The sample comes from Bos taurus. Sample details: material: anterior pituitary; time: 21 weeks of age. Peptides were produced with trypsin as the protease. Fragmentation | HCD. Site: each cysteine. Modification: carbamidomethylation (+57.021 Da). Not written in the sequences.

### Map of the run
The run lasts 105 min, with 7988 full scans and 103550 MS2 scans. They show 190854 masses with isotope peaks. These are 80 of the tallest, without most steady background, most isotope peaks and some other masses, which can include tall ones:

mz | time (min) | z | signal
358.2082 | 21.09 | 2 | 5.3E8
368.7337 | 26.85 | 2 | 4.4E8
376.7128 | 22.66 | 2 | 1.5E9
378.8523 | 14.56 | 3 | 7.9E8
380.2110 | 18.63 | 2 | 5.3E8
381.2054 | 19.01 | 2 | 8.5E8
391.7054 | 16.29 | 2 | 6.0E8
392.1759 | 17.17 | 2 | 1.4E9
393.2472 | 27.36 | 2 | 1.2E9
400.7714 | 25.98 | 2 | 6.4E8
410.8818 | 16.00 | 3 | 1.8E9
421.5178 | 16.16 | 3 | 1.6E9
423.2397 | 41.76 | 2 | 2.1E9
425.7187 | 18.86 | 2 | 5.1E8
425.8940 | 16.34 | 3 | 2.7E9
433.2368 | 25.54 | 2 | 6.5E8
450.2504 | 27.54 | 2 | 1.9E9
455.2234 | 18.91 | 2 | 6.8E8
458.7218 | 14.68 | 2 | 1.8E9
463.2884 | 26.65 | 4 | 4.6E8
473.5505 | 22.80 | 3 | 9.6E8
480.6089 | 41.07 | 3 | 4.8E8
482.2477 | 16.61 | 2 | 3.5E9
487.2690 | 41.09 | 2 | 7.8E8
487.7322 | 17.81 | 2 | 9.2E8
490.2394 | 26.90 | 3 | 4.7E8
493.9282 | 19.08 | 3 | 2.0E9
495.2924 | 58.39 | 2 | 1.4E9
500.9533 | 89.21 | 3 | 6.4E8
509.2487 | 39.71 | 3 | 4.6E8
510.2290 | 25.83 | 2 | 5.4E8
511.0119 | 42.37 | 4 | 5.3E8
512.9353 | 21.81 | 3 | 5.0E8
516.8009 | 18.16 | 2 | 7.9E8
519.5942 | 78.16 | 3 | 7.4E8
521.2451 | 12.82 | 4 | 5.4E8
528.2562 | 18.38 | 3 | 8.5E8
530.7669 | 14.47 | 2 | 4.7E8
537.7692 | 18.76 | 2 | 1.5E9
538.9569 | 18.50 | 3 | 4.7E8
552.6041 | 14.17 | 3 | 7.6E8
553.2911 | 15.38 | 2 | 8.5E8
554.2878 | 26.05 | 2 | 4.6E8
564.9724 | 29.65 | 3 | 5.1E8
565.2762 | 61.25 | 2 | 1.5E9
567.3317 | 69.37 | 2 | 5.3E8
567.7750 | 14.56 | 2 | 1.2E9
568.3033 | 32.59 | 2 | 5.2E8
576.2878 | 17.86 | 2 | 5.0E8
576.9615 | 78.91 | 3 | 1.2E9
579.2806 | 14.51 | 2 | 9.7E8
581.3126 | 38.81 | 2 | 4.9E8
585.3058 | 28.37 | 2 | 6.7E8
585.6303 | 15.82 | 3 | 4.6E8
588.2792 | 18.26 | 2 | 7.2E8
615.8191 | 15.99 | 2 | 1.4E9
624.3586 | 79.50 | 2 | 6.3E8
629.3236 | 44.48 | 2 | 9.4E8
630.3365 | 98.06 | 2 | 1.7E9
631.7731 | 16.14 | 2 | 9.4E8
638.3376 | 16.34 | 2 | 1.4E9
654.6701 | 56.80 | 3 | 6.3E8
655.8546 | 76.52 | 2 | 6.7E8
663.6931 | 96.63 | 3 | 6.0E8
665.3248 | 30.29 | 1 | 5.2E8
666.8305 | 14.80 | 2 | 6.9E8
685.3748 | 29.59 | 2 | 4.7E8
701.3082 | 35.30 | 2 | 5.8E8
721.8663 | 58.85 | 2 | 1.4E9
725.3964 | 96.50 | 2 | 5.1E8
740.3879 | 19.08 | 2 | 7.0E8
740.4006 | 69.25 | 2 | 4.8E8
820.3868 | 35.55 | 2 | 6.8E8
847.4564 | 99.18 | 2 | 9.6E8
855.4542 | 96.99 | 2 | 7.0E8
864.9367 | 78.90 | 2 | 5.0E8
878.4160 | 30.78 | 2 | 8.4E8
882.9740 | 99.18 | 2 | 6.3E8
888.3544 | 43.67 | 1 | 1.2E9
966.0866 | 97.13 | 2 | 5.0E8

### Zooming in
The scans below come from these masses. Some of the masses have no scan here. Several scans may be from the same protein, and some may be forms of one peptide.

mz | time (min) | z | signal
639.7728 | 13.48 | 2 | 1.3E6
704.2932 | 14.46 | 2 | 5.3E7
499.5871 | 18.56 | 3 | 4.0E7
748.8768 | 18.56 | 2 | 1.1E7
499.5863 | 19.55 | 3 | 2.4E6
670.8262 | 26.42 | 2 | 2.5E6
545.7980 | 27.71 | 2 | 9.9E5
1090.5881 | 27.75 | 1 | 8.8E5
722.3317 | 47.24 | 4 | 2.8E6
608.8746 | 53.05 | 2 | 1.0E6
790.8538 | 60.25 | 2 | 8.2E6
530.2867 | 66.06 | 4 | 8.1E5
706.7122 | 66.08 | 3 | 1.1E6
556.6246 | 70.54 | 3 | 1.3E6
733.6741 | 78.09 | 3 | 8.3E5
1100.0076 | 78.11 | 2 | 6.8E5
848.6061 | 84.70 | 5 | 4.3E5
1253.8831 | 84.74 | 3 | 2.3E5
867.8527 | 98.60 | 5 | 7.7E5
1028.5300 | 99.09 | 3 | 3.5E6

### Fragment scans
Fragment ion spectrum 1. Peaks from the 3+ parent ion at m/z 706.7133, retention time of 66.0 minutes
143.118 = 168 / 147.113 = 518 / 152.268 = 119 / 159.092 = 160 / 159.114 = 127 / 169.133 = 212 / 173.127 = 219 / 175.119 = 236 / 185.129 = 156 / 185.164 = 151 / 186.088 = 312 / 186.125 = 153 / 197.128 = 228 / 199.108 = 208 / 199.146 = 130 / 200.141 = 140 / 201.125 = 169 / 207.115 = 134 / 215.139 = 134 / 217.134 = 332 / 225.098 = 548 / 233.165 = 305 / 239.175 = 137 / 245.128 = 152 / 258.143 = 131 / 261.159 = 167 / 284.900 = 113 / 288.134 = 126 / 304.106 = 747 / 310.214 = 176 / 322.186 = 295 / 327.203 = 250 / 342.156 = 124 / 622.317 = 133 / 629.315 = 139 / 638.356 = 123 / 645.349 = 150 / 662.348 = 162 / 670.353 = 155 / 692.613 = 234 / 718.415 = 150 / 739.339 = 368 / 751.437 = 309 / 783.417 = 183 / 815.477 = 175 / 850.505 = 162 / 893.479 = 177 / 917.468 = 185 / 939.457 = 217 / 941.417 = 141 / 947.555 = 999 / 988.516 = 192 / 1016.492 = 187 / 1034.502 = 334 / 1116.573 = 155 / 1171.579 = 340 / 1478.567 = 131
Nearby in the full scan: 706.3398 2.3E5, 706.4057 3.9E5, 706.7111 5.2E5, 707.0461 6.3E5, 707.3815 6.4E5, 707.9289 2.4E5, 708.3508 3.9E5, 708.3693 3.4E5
Plausible peptides:
* KGTFLDLGDSHPVLYQSLK (strong)
Labelled peaks: 147.113: y1 | 638.356: y5 | 751.437: y6 | 850.505: y7 | 947.555: y8 | 186.125: b2 | 662.348: b6 | 1034.502: b10 | 1171.579: b11 | 1016.492: b10-H2O | 310.214: int(PVL)

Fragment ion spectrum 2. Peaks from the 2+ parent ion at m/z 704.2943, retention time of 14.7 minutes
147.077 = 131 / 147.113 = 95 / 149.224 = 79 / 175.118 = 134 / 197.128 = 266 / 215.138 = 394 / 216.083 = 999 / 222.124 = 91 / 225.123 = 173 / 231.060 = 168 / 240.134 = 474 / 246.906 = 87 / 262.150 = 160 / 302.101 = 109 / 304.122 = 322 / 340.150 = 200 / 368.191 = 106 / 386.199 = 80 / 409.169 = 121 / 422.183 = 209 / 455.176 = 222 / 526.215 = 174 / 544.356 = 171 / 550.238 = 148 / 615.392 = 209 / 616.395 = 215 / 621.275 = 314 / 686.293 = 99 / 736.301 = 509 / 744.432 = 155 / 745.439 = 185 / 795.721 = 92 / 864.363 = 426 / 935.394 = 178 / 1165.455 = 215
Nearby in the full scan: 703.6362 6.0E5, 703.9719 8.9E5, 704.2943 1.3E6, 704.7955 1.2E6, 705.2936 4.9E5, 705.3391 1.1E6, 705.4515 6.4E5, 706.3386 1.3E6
Plausible peptides:
* ELDDAQDAQCSR (very strong)
Labelled peaks: 175.118: y1 | 262.150: y2 | 422.183: y3 | 550.238: y4 | 621.275: y5 | 736.301: y6 | 864.363: y7 | 935.394: y8 | 1165.455: y10 | 225.123: b2-H2O | 340.150: b3-H2O | 455.176: b4-H2O | 526.215: b5-H2O | 215.138: a2 | 231.060: int(DD)

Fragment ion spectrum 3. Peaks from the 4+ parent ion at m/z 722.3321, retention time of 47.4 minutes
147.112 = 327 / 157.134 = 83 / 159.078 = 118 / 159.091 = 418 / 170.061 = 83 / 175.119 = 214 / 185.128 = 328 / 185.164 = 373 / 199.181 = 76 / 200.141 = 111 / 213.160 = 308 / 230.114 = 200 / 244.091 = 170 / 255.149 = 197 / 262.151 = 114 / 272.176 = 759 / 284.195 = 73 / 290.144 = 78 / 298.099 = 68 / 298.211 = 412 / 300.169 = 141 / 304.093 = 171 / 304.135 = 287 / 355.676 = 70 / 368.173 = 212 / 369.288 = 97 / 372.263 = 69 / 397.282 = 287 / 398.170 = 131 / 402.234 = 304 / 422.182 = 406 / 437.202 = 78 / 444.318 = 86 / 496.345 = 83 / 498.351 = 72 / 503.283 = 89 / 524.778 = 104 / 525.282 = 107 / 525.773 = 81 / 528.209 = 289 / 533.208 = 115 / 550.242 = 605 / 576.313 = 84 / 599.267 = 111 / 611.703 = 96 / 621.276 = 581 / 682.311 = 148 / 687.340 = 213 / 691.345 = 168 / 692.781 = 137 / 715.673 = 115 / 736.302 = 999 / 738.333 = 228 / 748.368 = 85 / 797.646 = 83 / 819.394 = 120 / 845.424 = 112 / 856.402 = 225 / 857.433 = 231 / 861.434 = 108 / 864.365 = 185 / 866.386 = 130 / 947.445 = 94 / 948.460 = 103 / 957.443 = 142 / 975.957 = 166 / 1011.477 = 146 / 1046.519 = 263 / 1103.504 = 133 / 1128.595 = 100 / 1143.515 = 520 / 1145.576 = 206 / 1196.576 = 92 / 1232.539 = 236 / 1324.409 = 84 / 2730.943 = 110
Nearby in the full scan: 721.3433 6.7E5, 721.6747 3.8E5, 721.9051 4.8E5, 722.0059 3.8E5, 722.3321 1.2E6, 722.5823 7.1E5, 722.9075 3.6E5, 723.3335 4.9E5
Plausible peptides:
* MVHCPIQTQVQRELDDAQDAQCSR picked at isotope +1 (very strong)
Labelled peaks: 175.119: y1 | 262.151: y2 | 422.182: y3 | 550.242: y4 | 621.276: y5 | 736.302: y6 | 864.365: y7 | 368.173: b3 | 528.209: b4 | 738.333: b6 | 866.386: b7 | 975.957: b16++ | 1011.477: b17++ | 533.208: y4-NH3

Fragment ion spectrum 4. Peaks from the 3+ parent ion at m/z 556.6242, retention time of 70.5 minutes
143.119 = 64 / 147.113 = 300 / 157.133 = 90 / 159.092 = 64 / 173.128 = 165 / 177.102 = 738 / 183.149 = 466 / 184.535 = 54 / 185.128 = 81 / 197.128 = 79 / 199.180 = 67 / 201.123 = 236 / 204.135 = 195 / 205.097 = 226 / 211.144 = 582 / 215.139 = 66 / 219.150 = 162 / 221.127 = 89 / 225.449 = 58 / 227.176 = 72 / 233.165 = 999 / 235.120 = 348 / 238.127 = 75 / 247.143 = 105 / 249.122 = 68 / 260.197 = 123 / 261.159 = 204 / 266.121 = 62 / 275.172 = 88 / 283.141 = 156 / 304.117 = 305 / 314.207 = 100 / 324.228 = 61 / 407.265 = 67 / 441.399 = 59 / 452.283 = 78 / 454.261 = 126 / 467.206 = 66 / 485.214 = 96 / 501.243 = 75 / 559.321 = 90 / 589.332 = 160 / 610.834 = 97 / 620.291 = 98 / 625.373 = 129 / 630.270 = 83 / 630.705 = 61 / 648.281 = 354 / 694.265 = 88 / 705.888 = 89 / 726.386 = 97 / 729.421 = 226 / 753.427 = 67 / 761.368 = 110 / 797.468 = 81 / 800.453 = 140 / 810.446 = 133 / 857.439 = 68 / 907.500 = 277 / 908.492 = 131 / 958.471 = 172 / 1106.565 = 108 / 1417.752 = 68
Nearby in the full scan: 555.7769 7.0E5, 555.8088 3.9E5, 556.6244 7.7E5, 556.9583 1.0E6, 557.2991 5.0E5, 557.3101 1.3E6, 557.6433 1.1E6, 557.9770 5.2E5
Plausible peptides:
* PHSYYLPGQFAFIK (very strong)
Labelled peaks: 147.113: y1 | 260.197: y2 | 407.265: y3 | 204.135: y3++ | 625.373: y5 | 753.427: y6 | 810.446: y7 | 907.500: y8 | 454.261: y8++ | 235.120: b2 | 485.214: b4 | 648.281: b5 | 761.368: b6 | 467.206: b4-H2O | 630.270: b5-H2O | 283.141: int(PGQ) | 501.243: int(PGQFA)

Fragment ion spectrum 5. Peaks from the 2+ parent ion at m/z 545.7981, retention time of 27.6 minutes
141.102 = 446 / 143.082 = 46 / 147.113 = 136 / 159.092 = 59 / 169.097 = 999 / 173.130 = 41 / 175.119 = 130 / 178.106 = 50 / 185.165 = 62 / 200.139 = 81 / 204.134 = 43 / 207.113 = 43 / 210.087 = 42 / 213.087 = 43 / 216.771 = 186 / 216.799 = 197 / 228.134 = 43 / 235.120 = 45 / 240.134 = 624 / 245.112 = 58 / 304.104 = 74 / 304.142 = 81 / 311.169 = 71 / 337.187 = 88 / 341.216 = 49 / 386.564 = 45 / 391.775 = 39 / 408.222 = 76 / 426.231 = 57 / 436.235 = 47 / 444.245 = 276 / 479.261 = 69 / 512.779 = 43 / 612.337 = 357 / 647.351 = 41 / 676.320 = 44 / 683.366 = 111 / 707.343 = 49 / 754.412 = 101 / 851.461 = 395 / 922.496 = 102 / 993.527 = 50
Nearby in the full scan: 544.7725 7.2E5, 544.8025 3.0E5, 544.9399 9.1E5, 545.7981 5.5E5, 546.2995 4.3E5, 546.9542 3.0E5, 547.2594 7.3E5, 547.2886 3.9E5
Plausible peptides:
* PAAPAAAPPAEK (strong)
Labelled peaks: 147.113: y1 | 444.245: y4 | 612.337: y6 | 683.366: y7 | 754.412: y8 | 851.461: y9 | 426.231: y9++ | 922.496: y10 | 993.527: y11 | 169.097: b2 | 240.134: b3 | 337.187: b4 | 408.222: b5 | 479.261: b6 | 647.351: b8 | 141.102: a2 | 143.082: int(AA) | 311.169: int(AAPA)

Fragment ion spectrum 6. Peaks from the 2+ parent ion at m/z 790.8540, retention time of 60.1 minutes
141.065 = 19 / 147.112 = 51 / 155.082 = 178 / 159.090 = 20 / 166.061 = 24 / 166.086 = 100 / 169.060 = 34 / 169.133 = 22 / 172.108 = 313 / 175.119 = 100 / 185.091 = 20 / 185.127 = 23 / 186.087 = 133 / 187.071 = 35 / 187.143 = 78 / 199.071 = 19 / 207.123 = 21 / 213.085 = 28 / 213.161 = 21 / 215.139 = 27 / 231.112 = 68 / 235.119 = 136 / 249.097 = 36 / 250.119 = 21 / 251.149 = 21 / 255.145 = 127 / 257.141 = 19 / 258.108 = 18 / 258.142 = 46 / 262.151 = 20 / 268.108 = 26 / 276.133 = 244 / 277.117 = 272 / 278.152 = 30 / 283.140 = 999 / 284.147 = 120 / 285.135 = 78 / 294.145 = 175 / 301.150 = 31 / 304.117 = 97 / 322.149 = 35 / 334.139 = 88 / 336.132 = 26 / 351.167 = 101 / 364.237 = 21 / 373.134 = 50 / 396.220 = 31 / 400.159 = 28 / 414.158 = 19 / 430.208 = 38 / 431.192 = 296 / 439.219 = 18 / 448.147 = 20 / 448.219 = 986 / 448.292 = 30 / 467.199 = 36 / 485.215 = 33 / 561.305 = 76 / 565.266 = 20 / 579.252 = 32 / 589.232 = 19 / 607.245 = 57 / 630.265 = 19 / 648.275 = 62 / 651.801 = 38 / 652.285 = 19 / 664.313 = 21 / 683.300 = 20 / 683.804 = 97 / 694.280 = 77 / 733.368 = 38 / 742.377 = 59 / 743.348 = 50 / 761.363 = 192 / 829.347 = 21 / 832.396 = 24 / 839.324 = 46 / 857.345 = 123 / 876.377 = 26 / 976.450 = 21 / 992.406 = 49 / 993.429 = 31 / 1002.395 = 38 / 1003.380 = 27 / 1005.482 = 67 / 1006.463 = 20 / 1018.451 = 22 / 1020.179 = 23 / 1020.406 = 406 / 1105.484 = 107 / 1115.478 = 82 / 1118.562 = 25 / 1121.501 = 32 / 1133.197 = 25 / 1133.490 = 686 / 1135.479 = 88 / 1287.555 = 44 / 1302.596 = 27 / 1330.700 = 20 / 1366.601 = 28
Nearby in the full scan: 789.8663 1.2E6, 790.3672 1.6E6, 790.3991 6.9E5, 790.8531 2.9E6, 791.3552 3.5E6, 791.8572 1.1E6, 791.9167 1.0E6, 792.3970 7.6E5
Plausible peptides:
* AGEDPHSYYLPGQF (very strong)
Labelled peaks: 166.086: y1 | 294.145: y2 | 351.167: y3 | 448.219: y4 | 561.305: y5 | 258.108: b3 | 373.134: b4 | 607.245: b6 | 694.280: b7 | 857.345: b8 | 1020.406: b9 | 1133.490: b10 | 1287.555: b12 | 276.133: y2-H2O | 277.117: y2-NH3 | 334.139: y3-NH3 | 430.208: y4-H2O | 431.192: y4-NH3 | 589.232: b6-H2O | 839.324: b8-H2O | 1002.395: b9-H2O | 1115.478: b10-H2O | 579.252: a6 | 829.347: a8 | 992.406: a9 | 155.082: int(PG) | 169.060: int(GE-H2O) | 185.091: int(DP-CO) | 186.087: int(GQ) | 187.071: int(GE) | 207.123: int(PH-CO) | 213.085: int(DP) | 235.119: int(PH) | 283.140: int(PGQ) | 322.149: int(PHS) | 485.215: int(PHSY) | 648.275: int(PHSYY) | 761.363: int(PHSYYL)

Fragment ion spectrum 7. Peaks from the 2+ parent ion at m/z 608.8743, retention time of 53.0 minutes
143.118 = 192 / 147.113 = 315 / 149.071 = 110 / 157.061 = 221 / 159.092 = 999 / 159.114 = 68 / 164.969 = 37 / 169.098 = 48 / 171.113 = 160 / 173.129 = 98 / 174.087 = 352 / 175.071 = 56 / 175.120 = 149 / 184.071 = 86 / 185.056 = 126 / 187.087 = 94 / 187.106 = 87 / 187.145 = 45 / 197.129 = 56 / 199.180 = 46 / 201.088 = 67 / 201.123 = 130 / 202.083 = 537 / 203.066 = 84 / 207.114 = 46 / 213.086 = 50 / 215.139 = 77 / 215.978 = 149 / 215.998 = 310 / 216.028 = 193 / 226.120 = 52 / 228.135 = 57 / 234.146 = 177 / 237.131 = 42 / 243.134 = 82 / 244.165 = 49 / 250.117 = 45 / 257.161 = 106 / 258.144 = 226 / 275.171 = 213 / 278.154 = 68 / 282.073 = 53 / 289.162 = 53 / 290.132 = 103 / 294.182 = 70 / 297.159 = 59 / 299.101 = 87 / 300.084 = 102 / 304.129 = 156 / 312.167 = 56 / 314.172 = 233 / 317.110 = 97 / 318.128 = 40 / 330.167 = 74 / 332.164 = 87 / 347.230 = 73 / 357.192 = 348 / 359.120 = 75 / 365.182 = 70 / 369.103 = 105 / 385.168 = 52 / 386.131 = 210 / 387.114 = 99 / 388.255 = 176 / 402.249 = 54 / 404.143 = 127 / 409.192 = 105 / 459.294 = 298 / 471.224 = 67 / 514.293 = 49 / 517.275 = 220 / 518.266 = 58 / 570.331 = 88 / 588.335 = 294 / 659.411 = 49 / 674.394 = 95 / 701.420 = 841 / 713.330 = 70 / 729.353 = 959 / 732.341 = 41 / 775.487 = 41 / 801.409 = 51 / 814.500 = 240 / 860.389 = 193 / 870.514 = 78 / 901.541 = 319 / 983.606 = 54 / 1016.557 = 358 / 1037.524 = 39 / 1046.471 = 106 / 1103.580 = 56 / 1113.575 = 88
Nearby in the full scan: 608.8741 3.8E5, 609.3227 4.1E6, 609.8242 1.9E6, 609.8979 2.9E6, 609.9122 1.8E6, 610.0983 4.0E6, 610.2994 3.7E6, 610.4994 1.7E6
Plausible peptides:
* RQLYLPVLSK (strong)
Labelled peaks: 147.113: y1 | 234.146: y2 | 347.230: y3 | 674.394: b5 | 870.514: b7 | 983.606: b8
Apparently also in the isolation window: NSDSILEAIQK, 2+, precursor 609.32. Ions: 202.083: b2 | 275.171: y2 | 317.110: b3 | 388.255: y3 | 404.143: b4 | 459.294: y4 | 588.335: y5 | 701.420: y6 | 814.500: y7 | 901.541: y8 | 1016.557: y9

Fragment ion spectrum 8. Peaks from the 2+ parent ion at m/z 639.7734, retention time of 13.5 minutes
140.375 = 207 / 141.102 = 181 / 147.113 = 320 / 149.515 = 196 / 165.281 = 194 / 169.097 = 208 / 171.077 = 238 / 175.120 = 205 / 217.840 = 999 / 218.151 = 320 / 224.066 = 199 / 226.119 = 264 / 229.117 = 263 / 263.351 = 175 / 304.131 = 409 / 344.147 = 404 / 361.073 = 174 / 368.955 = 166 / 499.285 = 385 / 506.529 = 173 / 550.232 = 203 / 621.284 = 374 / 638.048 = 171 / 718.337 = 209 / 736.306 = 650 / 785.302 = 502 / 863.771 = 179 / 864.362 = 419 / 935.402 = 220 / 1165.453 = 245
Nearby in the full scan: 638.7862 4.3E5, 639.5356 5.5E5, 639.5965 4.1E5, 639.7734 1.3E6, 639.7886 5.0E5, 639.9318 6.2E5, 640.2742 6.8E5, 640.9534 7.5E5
Compared with scan 2, the neutral mass is about 129.04 Da lighter. The peaks in common include that scan's y1, y4, y5, y6, y7, y8 and y10.
Plausible peptides:
* LDDAQDAQCSR (very strong)
Labelled peaks: 175.120: y1 | 550.232: y4 | 621.284: y5 | 736.306: y6 | 864.362: y7 | 935.402: y8 | 1165.453: y10 | 229.117: b2 | 344.147: b3

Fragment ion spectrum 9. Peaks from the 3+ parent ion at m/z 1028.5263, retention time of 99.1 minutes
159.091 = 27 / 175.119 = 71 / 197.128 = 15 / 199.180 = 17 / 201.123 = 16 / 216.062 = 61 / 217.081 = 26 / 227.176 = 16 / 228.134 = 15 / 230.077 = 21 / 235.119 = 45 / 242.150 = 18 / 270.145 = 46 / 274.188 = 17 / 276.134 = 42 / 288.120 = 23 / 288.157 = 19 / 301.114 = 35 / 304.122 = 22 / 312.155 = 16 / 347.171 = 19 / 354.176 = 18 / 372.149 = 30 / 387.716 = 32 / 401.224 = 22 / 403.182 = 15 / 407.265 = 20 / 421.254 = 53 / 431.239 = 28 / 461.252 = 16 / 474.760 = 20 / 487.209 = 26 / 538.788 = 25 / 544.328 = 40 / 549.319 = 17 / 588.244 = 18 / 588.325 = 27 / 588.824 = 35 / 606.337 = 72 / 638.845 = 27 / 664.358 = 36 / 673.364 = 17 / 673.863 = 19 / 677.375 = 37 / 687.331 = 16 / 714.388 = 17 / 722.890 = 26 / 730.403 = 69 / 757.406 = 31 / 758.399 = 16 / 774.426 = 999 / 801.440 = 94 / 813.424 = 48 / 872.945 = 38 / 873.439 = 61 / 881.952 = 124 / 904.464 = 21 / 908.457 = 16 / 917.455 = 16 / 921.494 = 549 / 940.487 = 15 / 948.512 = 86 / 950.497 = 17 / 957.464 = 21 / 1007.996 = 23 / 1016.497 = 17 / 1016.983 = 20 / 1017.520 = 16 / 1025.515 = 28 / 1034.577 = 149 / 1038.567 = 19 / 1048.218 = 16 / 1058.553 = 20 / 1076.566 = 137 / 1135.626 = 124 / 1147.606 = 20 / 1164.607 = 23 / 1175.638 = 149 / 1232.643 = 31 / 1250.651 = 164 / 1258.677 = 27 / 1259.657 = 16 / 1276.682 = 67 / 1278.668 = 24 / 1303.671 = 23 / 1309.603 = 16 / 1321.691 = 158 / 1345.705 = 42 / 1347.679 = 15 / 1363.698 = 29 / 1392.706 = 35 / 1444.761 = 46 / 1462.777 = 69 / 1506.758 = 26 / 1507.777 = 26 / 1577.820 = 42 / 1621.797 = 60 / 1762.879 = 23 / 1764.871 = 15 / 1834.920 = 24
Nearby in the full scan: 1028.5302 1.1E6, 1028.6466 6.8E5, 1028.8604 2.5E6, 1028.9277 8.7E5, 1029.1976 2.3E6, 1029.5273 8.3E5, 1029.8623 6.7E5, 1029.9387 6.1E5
Plausible peptides:
* HPPVLWAFQVTSVDNAADTLFPAGQFVR (very strong)
Labelled peaks: 175.119: y1 | 274.188: y2 | 421.254: y3 | 549.319: y4 | 606.337: y5 | 677.375: y6 | 774.426: y7 | 387.716: y7++ | 921.494: y8 | 461.252: y8++ | 1034.577: y9 | 1135.626: y10 | 1250.651: y11 | 1321.691: y12 | 1506.758: y14 | 1621.797: y15 | 904.464: y17++ | 950.497: y26+++ | 235.119: b2 | 431.239: b4 | 544.328: b5 | 730.403: b6 | 801.440: b7 | 401.224: b7++ | 948.512: b8 | 474.760: b8++ | 1076.566: b9 | 538.788: b9++ | 1175.638: b10 | 588.325: b10++ | 1276.682: b11 | 638.845: b11++ | 1363.698: b12 | 1462.777: b13 | 1577.820: b14 | 1762.879: b16 | 881.952: b16++ | 917.455: b17++ | 1025.515: b19++ | 757.406: y7-NH3 | 1232.643: y11-H2O | 1303.671: y12-H2O | 1058.553: b9-H2O | 1258.677: b11-H2O | 1259.657: b11-NH3 | 1345.705: b12-H2O | 673.364: b12-H2O++ | 1444.761: b13-H2O | 722.890: b13-H2O++ | 872.945: b16-H2O++ | 873.439: b16-NH3++ | 908.457: b17-H2O++ | 1016.497: b19-H2O++ | 1016.983: b19-NH3++ | 197.128: int(PV) | 201.123: int(VT) | 217.081: int(DT) | 228.134: int(QV) | 230.077: int(DN) | 270.145: int(VTS-H2O) | 276.134: int(FQ) | 288.120: int(ADT) | 288.157: int(VTS) | 301.114: int(DNA) | 347.171: int(AFQ) | 354.176: int(PAGQ) | 372.149: int(DNAA) | 403.182: int(TSVD) | 407.265: int(PPVL) | 159.091: W immonium | 588.824: b10++ isotope | 673.863: b12-H2O++ isotope

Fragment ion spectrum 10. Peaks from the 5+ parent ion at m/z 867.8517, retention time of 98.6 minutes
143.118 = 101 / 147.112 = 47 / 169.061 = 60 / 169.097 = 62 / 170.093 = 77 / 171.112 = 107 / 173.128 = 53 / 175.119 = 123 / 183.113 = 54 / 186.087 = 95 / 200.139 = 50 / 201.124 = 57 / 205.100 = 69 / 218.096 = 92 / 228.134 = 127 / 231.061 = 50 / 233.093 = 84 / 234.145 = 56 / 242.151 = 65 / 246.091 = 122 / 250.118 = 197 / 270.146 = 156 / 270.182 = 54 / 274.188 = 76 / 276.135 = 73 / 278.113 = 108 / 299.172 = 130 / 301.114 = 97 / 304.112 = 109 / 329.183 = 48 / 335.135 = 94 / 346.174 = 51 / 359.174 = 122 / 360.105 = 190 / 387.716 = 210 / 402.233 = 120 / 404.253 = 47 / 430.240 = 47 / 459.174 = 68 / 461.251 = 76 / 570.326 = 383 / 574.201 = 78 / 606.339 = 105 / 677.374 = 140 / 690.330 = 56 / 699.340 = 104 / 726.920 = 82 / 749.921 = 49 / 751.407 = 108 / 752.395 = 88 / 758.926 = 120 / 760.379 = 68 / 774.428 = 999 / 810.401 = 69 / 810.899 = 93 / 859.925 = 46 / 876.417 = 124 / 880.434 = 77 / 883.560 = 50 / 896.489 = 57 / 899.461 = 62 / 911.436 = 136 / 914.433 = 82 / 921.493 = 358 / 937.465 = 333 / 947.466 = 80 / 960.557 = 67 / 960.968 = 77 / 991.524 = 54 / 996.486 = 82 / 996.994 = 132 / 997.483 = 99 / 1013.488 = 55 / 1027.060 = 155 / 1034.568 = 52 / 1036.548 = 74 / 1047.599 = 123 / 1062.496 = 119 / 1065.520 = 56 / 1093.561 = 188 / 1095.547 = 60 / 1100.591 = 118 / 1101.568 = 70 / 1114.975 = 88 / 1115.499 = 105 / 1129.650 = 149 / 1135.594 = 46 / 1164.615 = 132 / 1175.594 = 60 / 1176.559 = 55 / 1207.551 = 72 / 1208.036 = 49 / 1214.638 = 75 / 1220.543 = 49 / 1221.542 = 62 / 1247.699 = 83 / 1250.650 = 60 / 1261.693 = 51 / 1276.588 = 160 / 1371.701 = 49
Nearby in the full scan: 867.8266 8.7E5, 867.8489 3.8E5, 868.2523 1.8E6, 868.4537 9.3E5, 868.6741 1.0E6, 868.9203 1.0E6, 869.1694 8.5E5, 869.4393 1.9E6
Relative to scan 9, the neutral mass is about 1251.67 Da heavier. Recurring here: scan 9's y5, y6, y7, y7++, y8, y8++, y9 and y11. Shifted by that mass, divided by the ion's charge: that scan's b7++ to 1027.060 (b18++ here), b8++ to 1100.591 (b19++ here), b9++ to 1164.615 (b20++ here).
Plausible peptides:
* GLQVALEEFHKHPPVLWAFQVTSVDNAADTLFPAGQFVR (strong)
Labelled peaks: 175.119: y1 | 274.188: y2 | 606.339: y5 | 677.374: y6 | 774.428: y7 | 387.716: y7++ | 921.493: y8 | 461.251: y8++ | 1034.568: y9 | 1250.650: y11 | 171.112: b2 | 299.172: b3 | 991.524: b17++ | 1027.060: b18++ | 1100.591: b19++ | 1164.615: b20++ | 1371.701: b12-H2O | 143.118: a2 | 301.114: int(DNA) | 329.183: int(QVT)
Apparently also in the isolation window: FFKPAMPFDLMVYVTNPDGSPAR, 3+, precursor 867.43. Ions: 430.240: y4 | 699.340: y7 | 914.433: y9 | 1176.559: y11

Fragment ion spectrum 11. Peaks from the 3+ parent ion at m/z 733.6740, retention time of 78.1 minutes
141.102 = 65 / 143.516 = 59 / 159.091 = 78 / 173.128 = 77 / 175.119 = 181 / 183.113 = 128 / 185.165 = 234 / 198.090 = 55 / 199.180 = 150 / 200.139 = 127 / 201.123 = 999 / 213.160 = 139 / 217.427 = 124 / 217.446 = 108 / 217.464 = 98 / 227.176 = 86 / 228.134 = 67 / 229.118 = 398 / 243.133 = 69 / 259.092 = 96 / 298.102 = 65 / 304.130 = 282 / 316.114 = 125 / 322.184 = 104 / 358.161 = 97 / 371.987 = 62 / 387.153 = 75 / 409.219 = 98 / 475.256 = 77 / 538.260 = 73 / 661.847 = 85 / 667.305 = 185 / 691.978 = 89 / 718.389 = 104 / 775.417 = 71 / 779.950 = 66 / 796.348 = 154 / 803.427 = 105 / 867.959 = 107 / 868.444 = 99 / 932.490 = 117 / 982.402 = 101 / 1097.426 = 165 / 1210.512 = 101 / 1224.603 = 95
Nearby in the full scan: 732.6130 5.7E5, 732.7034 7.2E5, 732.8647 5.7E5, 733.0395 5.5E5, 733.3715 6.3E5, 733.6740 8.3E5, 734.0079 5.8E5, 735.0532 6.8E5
Plausible peptides:
* VIDFVENTALDDAEEESFR (very strong)
Labelled peaks: 175.119: y1 | 322.184: y2 | 409.219: y3 | 538.260: y4 | 667.305: y5 | 796.348: y6 | 982.402: y8 | 1097.426: y9 | 1210.512: y10 | 213.160: b2 | 475.256: b4 | 185.165: a2 | 298.102: int(DAE-H2O) | 316.114: int(DAE)

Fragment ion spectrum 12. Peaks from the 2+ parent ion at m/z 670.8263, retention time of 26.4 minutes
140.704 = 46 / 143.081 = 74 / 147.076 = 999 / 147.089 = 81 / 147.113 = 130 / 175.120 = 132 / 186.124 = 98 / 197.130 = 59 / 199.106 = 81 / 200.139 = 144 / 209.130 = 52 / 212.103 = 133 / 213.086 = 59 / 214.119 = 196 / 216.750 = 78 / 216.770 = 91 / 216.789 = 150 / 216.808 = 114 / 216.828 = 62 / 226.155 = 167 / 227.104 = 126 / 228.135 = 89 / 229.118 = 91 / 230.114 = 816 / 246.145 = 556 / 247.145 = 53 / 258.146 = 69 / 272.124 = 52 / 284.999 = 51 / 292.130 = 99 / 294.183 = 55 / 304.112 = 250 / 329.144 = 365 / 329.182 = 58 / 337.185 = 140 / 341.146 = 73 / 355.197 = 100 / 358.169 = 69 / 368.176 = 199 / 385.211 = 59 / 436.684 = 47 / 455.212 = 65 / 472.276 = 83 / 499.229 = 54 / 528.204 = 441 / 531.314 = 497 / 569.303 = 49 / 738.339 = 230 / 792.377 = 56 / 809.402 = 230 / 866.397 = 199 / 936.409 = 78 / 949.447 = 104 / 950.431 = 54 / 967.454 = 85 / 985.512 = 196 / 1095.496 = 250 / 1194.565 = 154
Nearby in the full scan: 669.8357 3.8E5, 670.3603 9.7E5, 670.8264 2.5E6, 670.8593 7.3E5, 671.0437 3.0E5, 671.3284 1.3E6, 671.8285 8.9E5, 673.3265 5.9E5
Plausible peptides:
* MVHCPIQTQVQ (very strong)
Labelled peaks: 147.076: y1 | 246.145: y2 | 368.176: b3 | 528.204: b4 | 738.339: b6 | 866.397: b7 | 967.454: b8 | 1095.496: b9 | 1194.565: b10 | 228.135: y2-H2O | 229.118: y2-NH3 | 949.447: b8-H2O | 950.431: b8-NH3 | 329.182: int(TQV) | 358.169: int(QTQ) | 499.229: int(CPIQ)

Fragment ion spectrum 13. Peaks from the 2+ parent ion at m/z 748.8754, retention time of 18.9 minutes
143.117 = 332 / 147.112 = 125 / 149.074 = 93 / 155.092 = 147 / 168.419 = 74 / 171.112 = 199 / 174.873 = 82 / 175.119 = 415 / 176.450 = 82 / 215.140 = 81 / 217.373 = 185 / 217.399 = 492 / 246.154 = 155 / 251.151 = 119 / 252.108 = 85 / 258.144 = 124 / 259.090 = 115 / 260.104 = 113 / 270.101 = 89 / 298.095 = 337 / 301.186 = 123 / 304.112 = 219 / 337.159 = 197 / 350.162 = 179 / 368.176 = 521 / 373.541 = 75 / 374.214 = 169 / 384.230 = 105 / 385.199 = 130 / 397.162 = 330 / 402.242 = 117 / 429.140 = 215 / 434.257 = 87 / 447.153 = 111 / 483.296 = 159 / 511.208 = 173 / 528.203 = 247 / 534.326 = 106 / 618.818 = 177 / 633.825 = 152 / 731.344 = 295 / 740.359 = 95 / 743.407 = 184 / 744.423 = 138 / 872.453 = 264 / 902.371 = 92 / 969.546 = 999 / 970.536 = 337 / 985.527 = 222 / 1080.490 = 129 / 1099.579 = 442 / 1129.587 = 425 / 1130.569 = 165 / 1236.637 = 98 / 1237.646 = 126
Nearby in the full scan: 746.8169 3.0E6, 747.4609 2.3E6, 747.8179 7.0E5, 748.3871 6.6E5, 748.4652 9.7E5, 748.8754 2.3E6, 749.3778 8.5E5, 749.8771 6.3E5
Compared with scan 12, this peptide measures about 156.10 Da heavier. Recurring here: that scan's b3 and b4. Shifted by that mass: that scan's y2 to 402.242 (y3 here).
Plausible peptides:
* MVHCPIQTQVQR (strong)
Labelled peaks: 175.119: y1 | 402.242: y3 | 969.546: y8 | 1129.587: y9 | 633.825: y10++ | 368.176: b3 | 528.203: b4 | 350.162: b3-H2O | 740.359: parent-NH3++ | 397.162: int(VHC)

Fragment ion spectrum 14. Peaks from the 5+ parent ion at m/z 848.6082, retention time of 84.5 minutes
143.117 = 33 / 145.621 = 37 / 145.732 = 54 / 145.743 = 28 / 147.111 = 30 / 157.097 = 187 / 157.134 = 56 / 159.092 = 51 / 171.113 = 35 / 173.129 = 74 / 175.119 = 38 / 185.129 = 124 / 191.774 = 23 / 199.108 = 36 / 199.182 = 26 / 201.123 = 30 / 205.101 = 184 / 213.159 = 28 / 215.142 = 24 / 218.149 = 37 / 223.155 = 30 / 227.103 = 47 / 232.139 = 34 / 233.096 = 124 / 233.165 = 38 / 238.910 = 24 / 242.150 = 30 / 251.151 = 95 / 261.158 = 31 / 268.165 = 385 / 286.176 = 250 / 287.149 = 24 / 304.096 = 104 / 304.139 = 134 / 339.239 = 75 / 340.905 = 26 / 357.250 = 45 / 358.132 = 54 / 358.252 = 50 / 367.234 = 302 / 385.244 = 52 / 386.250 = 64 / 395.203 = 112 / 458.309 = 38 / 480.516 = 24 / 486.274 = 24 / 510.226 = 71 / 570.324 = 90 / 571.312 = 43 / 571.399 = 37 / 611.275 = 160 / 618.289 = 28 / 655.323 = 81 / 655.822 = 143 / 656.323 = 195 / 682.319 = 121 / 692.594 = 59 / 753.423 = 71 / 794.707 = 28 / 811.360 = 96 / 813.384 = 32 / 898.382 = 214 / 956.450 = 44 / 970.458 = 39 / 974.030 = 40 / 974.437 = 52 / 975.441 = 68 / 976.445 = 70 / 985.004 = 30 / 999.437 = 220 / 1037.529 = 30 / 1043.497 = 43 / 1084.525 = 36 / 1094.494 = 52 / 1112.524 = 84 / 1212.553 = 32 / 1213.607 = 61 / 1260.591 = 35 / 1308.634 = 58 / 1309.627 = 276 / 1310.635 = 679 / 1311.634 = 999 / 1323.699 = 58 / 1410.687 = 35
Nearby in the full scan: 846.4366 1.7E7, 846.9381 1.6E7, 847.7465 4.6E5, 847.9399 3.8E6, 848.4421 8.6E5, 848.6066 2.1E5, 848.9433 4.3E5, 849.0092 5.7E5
Plausible peptides:
* HLIDEMDLNSDRKLSEEEILENQDLFLTSEATDYGR (strong)
Labelled peaks: 175.119: y1 | 232.139: y2 | 395.203: y3 | 510.226: y4 | 611.275: y5 | 682.319: y6 | 811.360: y7 | 898.382: y8 | 999.437: y9 | 1112.524: y10 | 251.151: b2 | 956.450: b24+++ | 1094.494: y10-H2O | 223.155: a2

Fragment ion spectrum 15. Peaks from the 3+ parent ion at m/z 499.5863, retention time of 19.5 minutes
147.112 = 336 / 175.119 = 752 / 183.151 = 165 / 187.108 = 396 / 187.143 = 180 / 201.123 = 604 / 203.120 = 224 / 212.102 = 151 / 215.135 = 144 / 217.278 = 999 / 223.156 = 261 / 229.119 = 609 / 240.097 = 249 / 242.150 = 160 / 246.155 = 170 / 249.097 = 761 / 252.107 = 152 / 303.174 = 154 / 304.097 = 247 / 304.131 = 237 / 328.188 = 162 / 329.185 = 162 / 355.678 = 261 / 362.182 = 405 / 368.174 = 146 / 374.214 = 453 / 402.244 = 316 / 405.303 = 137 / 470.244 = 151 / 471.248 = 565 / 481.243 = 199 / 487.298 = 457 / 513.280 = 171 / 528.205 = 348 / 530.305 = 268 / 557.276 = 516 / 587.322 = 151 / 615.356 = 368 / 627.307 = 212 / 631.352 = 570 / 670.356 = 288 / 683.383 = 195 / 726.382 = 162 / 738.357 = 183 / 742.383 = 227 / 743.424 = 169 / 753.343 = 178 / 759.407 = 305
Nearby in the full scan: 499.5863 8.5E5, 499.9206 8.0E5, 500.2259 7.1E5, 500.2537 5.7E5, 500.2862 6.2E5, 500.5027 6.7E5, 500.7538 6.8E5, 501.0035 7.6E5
Same neutral mass as scan 13, in a different charge state. The peaks in common include that scan's b3, b4, y1 and y3.
Plausible peptides:
* MVHCPIQTQVQR (very strong)
Labelled peaks: 175.119: y1 | 303.174: y2 | 402.244: y3 | 530.305: y4 | 631.352: y5 | 759.407: y6 | 368.174: b3 | 528.205: b4 | 513.280: y4-NH3 | 742.383: y6-NH3 | 304.131: b5-H2O++ | 203.120: a2

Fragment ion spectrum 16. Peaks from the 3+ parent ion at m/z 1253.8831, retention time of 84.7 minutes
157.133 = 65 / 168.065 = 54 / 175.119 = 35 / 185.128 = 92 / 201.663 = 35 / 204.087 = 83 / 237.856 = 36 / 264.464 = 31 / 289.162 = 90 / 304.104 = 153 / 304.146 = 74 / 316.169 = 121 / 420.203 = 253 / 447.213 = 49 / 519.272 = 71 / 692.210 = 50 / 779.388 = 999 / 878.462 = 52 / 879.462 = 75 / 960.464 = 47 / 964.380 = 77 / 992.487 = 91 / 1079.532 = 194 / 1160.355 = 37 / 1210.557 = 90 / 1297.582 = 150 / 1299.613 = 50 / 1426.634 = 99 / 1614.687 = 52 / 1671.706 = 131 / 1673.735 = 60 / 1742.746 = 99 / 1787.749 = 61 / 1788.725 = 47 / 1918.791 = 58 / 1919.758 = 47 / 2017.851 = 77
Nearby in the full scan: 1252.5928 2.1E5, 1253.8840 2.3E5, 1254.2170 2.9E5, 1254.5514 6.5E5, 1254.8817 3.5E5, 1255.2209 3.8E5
Plausible peptides:
* AIMMASQNLMCGHQDVMVAGGMESMSNVPYVMNR (very strong)
Labelled peaks: 175.119: y1 | 289.162: y2 | 420.203: y3 | 519.272: y4 | 779.388: y6 | 878.462: y7 | 992.487: y8 | 1079.532: y9 | 1210.557: y10 | 1297.582: y11 | 1426.634: y12 | 1614.687: y14 | 1671.706: y15 | 1742.746: y16 | 185.128: b2 | 316.169: b3 | 447.213: b4 | 960.464: b9 | 1787.749: b16 | 1918.791: b17 | 2017.851: b18 | 157.133: a2

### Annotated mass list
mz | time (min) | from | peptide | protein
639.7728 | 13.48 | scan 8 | LDDAQDAQCSR | RARRES2
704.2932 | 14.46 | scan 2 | ELDDAQDAQCSR | RARRES2
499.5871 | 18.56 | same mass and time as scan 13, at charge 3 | MVHCPIQTQVQR | RARRES2
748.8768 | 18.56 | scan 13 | MVHCPIQTQVQR | RARRES2
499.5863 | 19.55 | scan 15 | MVHCPIQTQVQR | RARRES2
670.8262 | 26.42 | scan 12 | MVHCPIQTQVQ | RARRES2
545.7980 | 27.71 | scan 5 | PAAPAAAPPAEK | H1-2
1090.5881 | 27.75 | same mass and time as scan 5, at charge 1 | PAAPAAAPPAEK | H1-2
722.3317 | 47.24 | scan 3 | MVHCPIQTQVQRELDDAQDAQCSR picked at isotope +1 | RARRES2
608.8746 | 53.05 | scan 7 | RQLYLPVLSK | XPO1
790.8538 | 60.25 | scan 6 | AGEDPHSYYLPGQF | RARRES2
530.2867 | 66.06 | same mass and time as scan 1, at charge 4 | KGTFLDLGDSHPVLYQSLK | UBE3A
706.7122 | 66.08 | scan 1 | KGTFLDLGDSHPVLYQSLK | UBE3A
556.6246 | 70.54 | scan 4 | PHSYYLPGQFAFIK | RARRES2
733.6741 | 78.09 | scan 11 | VIDFVENTALDDAEEESFR | RCN2
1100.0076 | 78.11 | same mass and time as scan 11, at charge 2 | VIDFVENTALDDAEEESFR | RCN2
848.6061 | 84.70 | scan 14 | HLIDEMDLNSDRKLSEEEILENQDLFLTSEATDYGR | RCN2
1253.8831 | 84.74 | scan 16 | AIMMASQNLMCGHQDVMVAGGMESMSNVPYVMNR | ACAT1
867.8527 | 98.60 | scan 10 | GLQVALEEFHKHPPVLWAFQVTSVDNAADTLFPAGQFVR | RARRES2
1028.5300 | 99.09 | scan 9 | HPPVLWAFQVTSVDNAADTLFPAGQFVR | RARRES2

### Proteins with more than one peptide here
- Scans 2, 3, 4, 6, 8, 9, 10, 12, 13 and 15: 9 peptides of Retinoic acid receptor responder protein 2 (RARRES2, Q29RS5). These scans cover residues 29-67, 114-137 and 141-158 of its 162 residues.
- Scans 11 and 14: 2 peptides of Reticulocalbin-2 (RCN2, Q0VCQ9). These scans cover residues 130-148 and 270-305 of its 317 residues.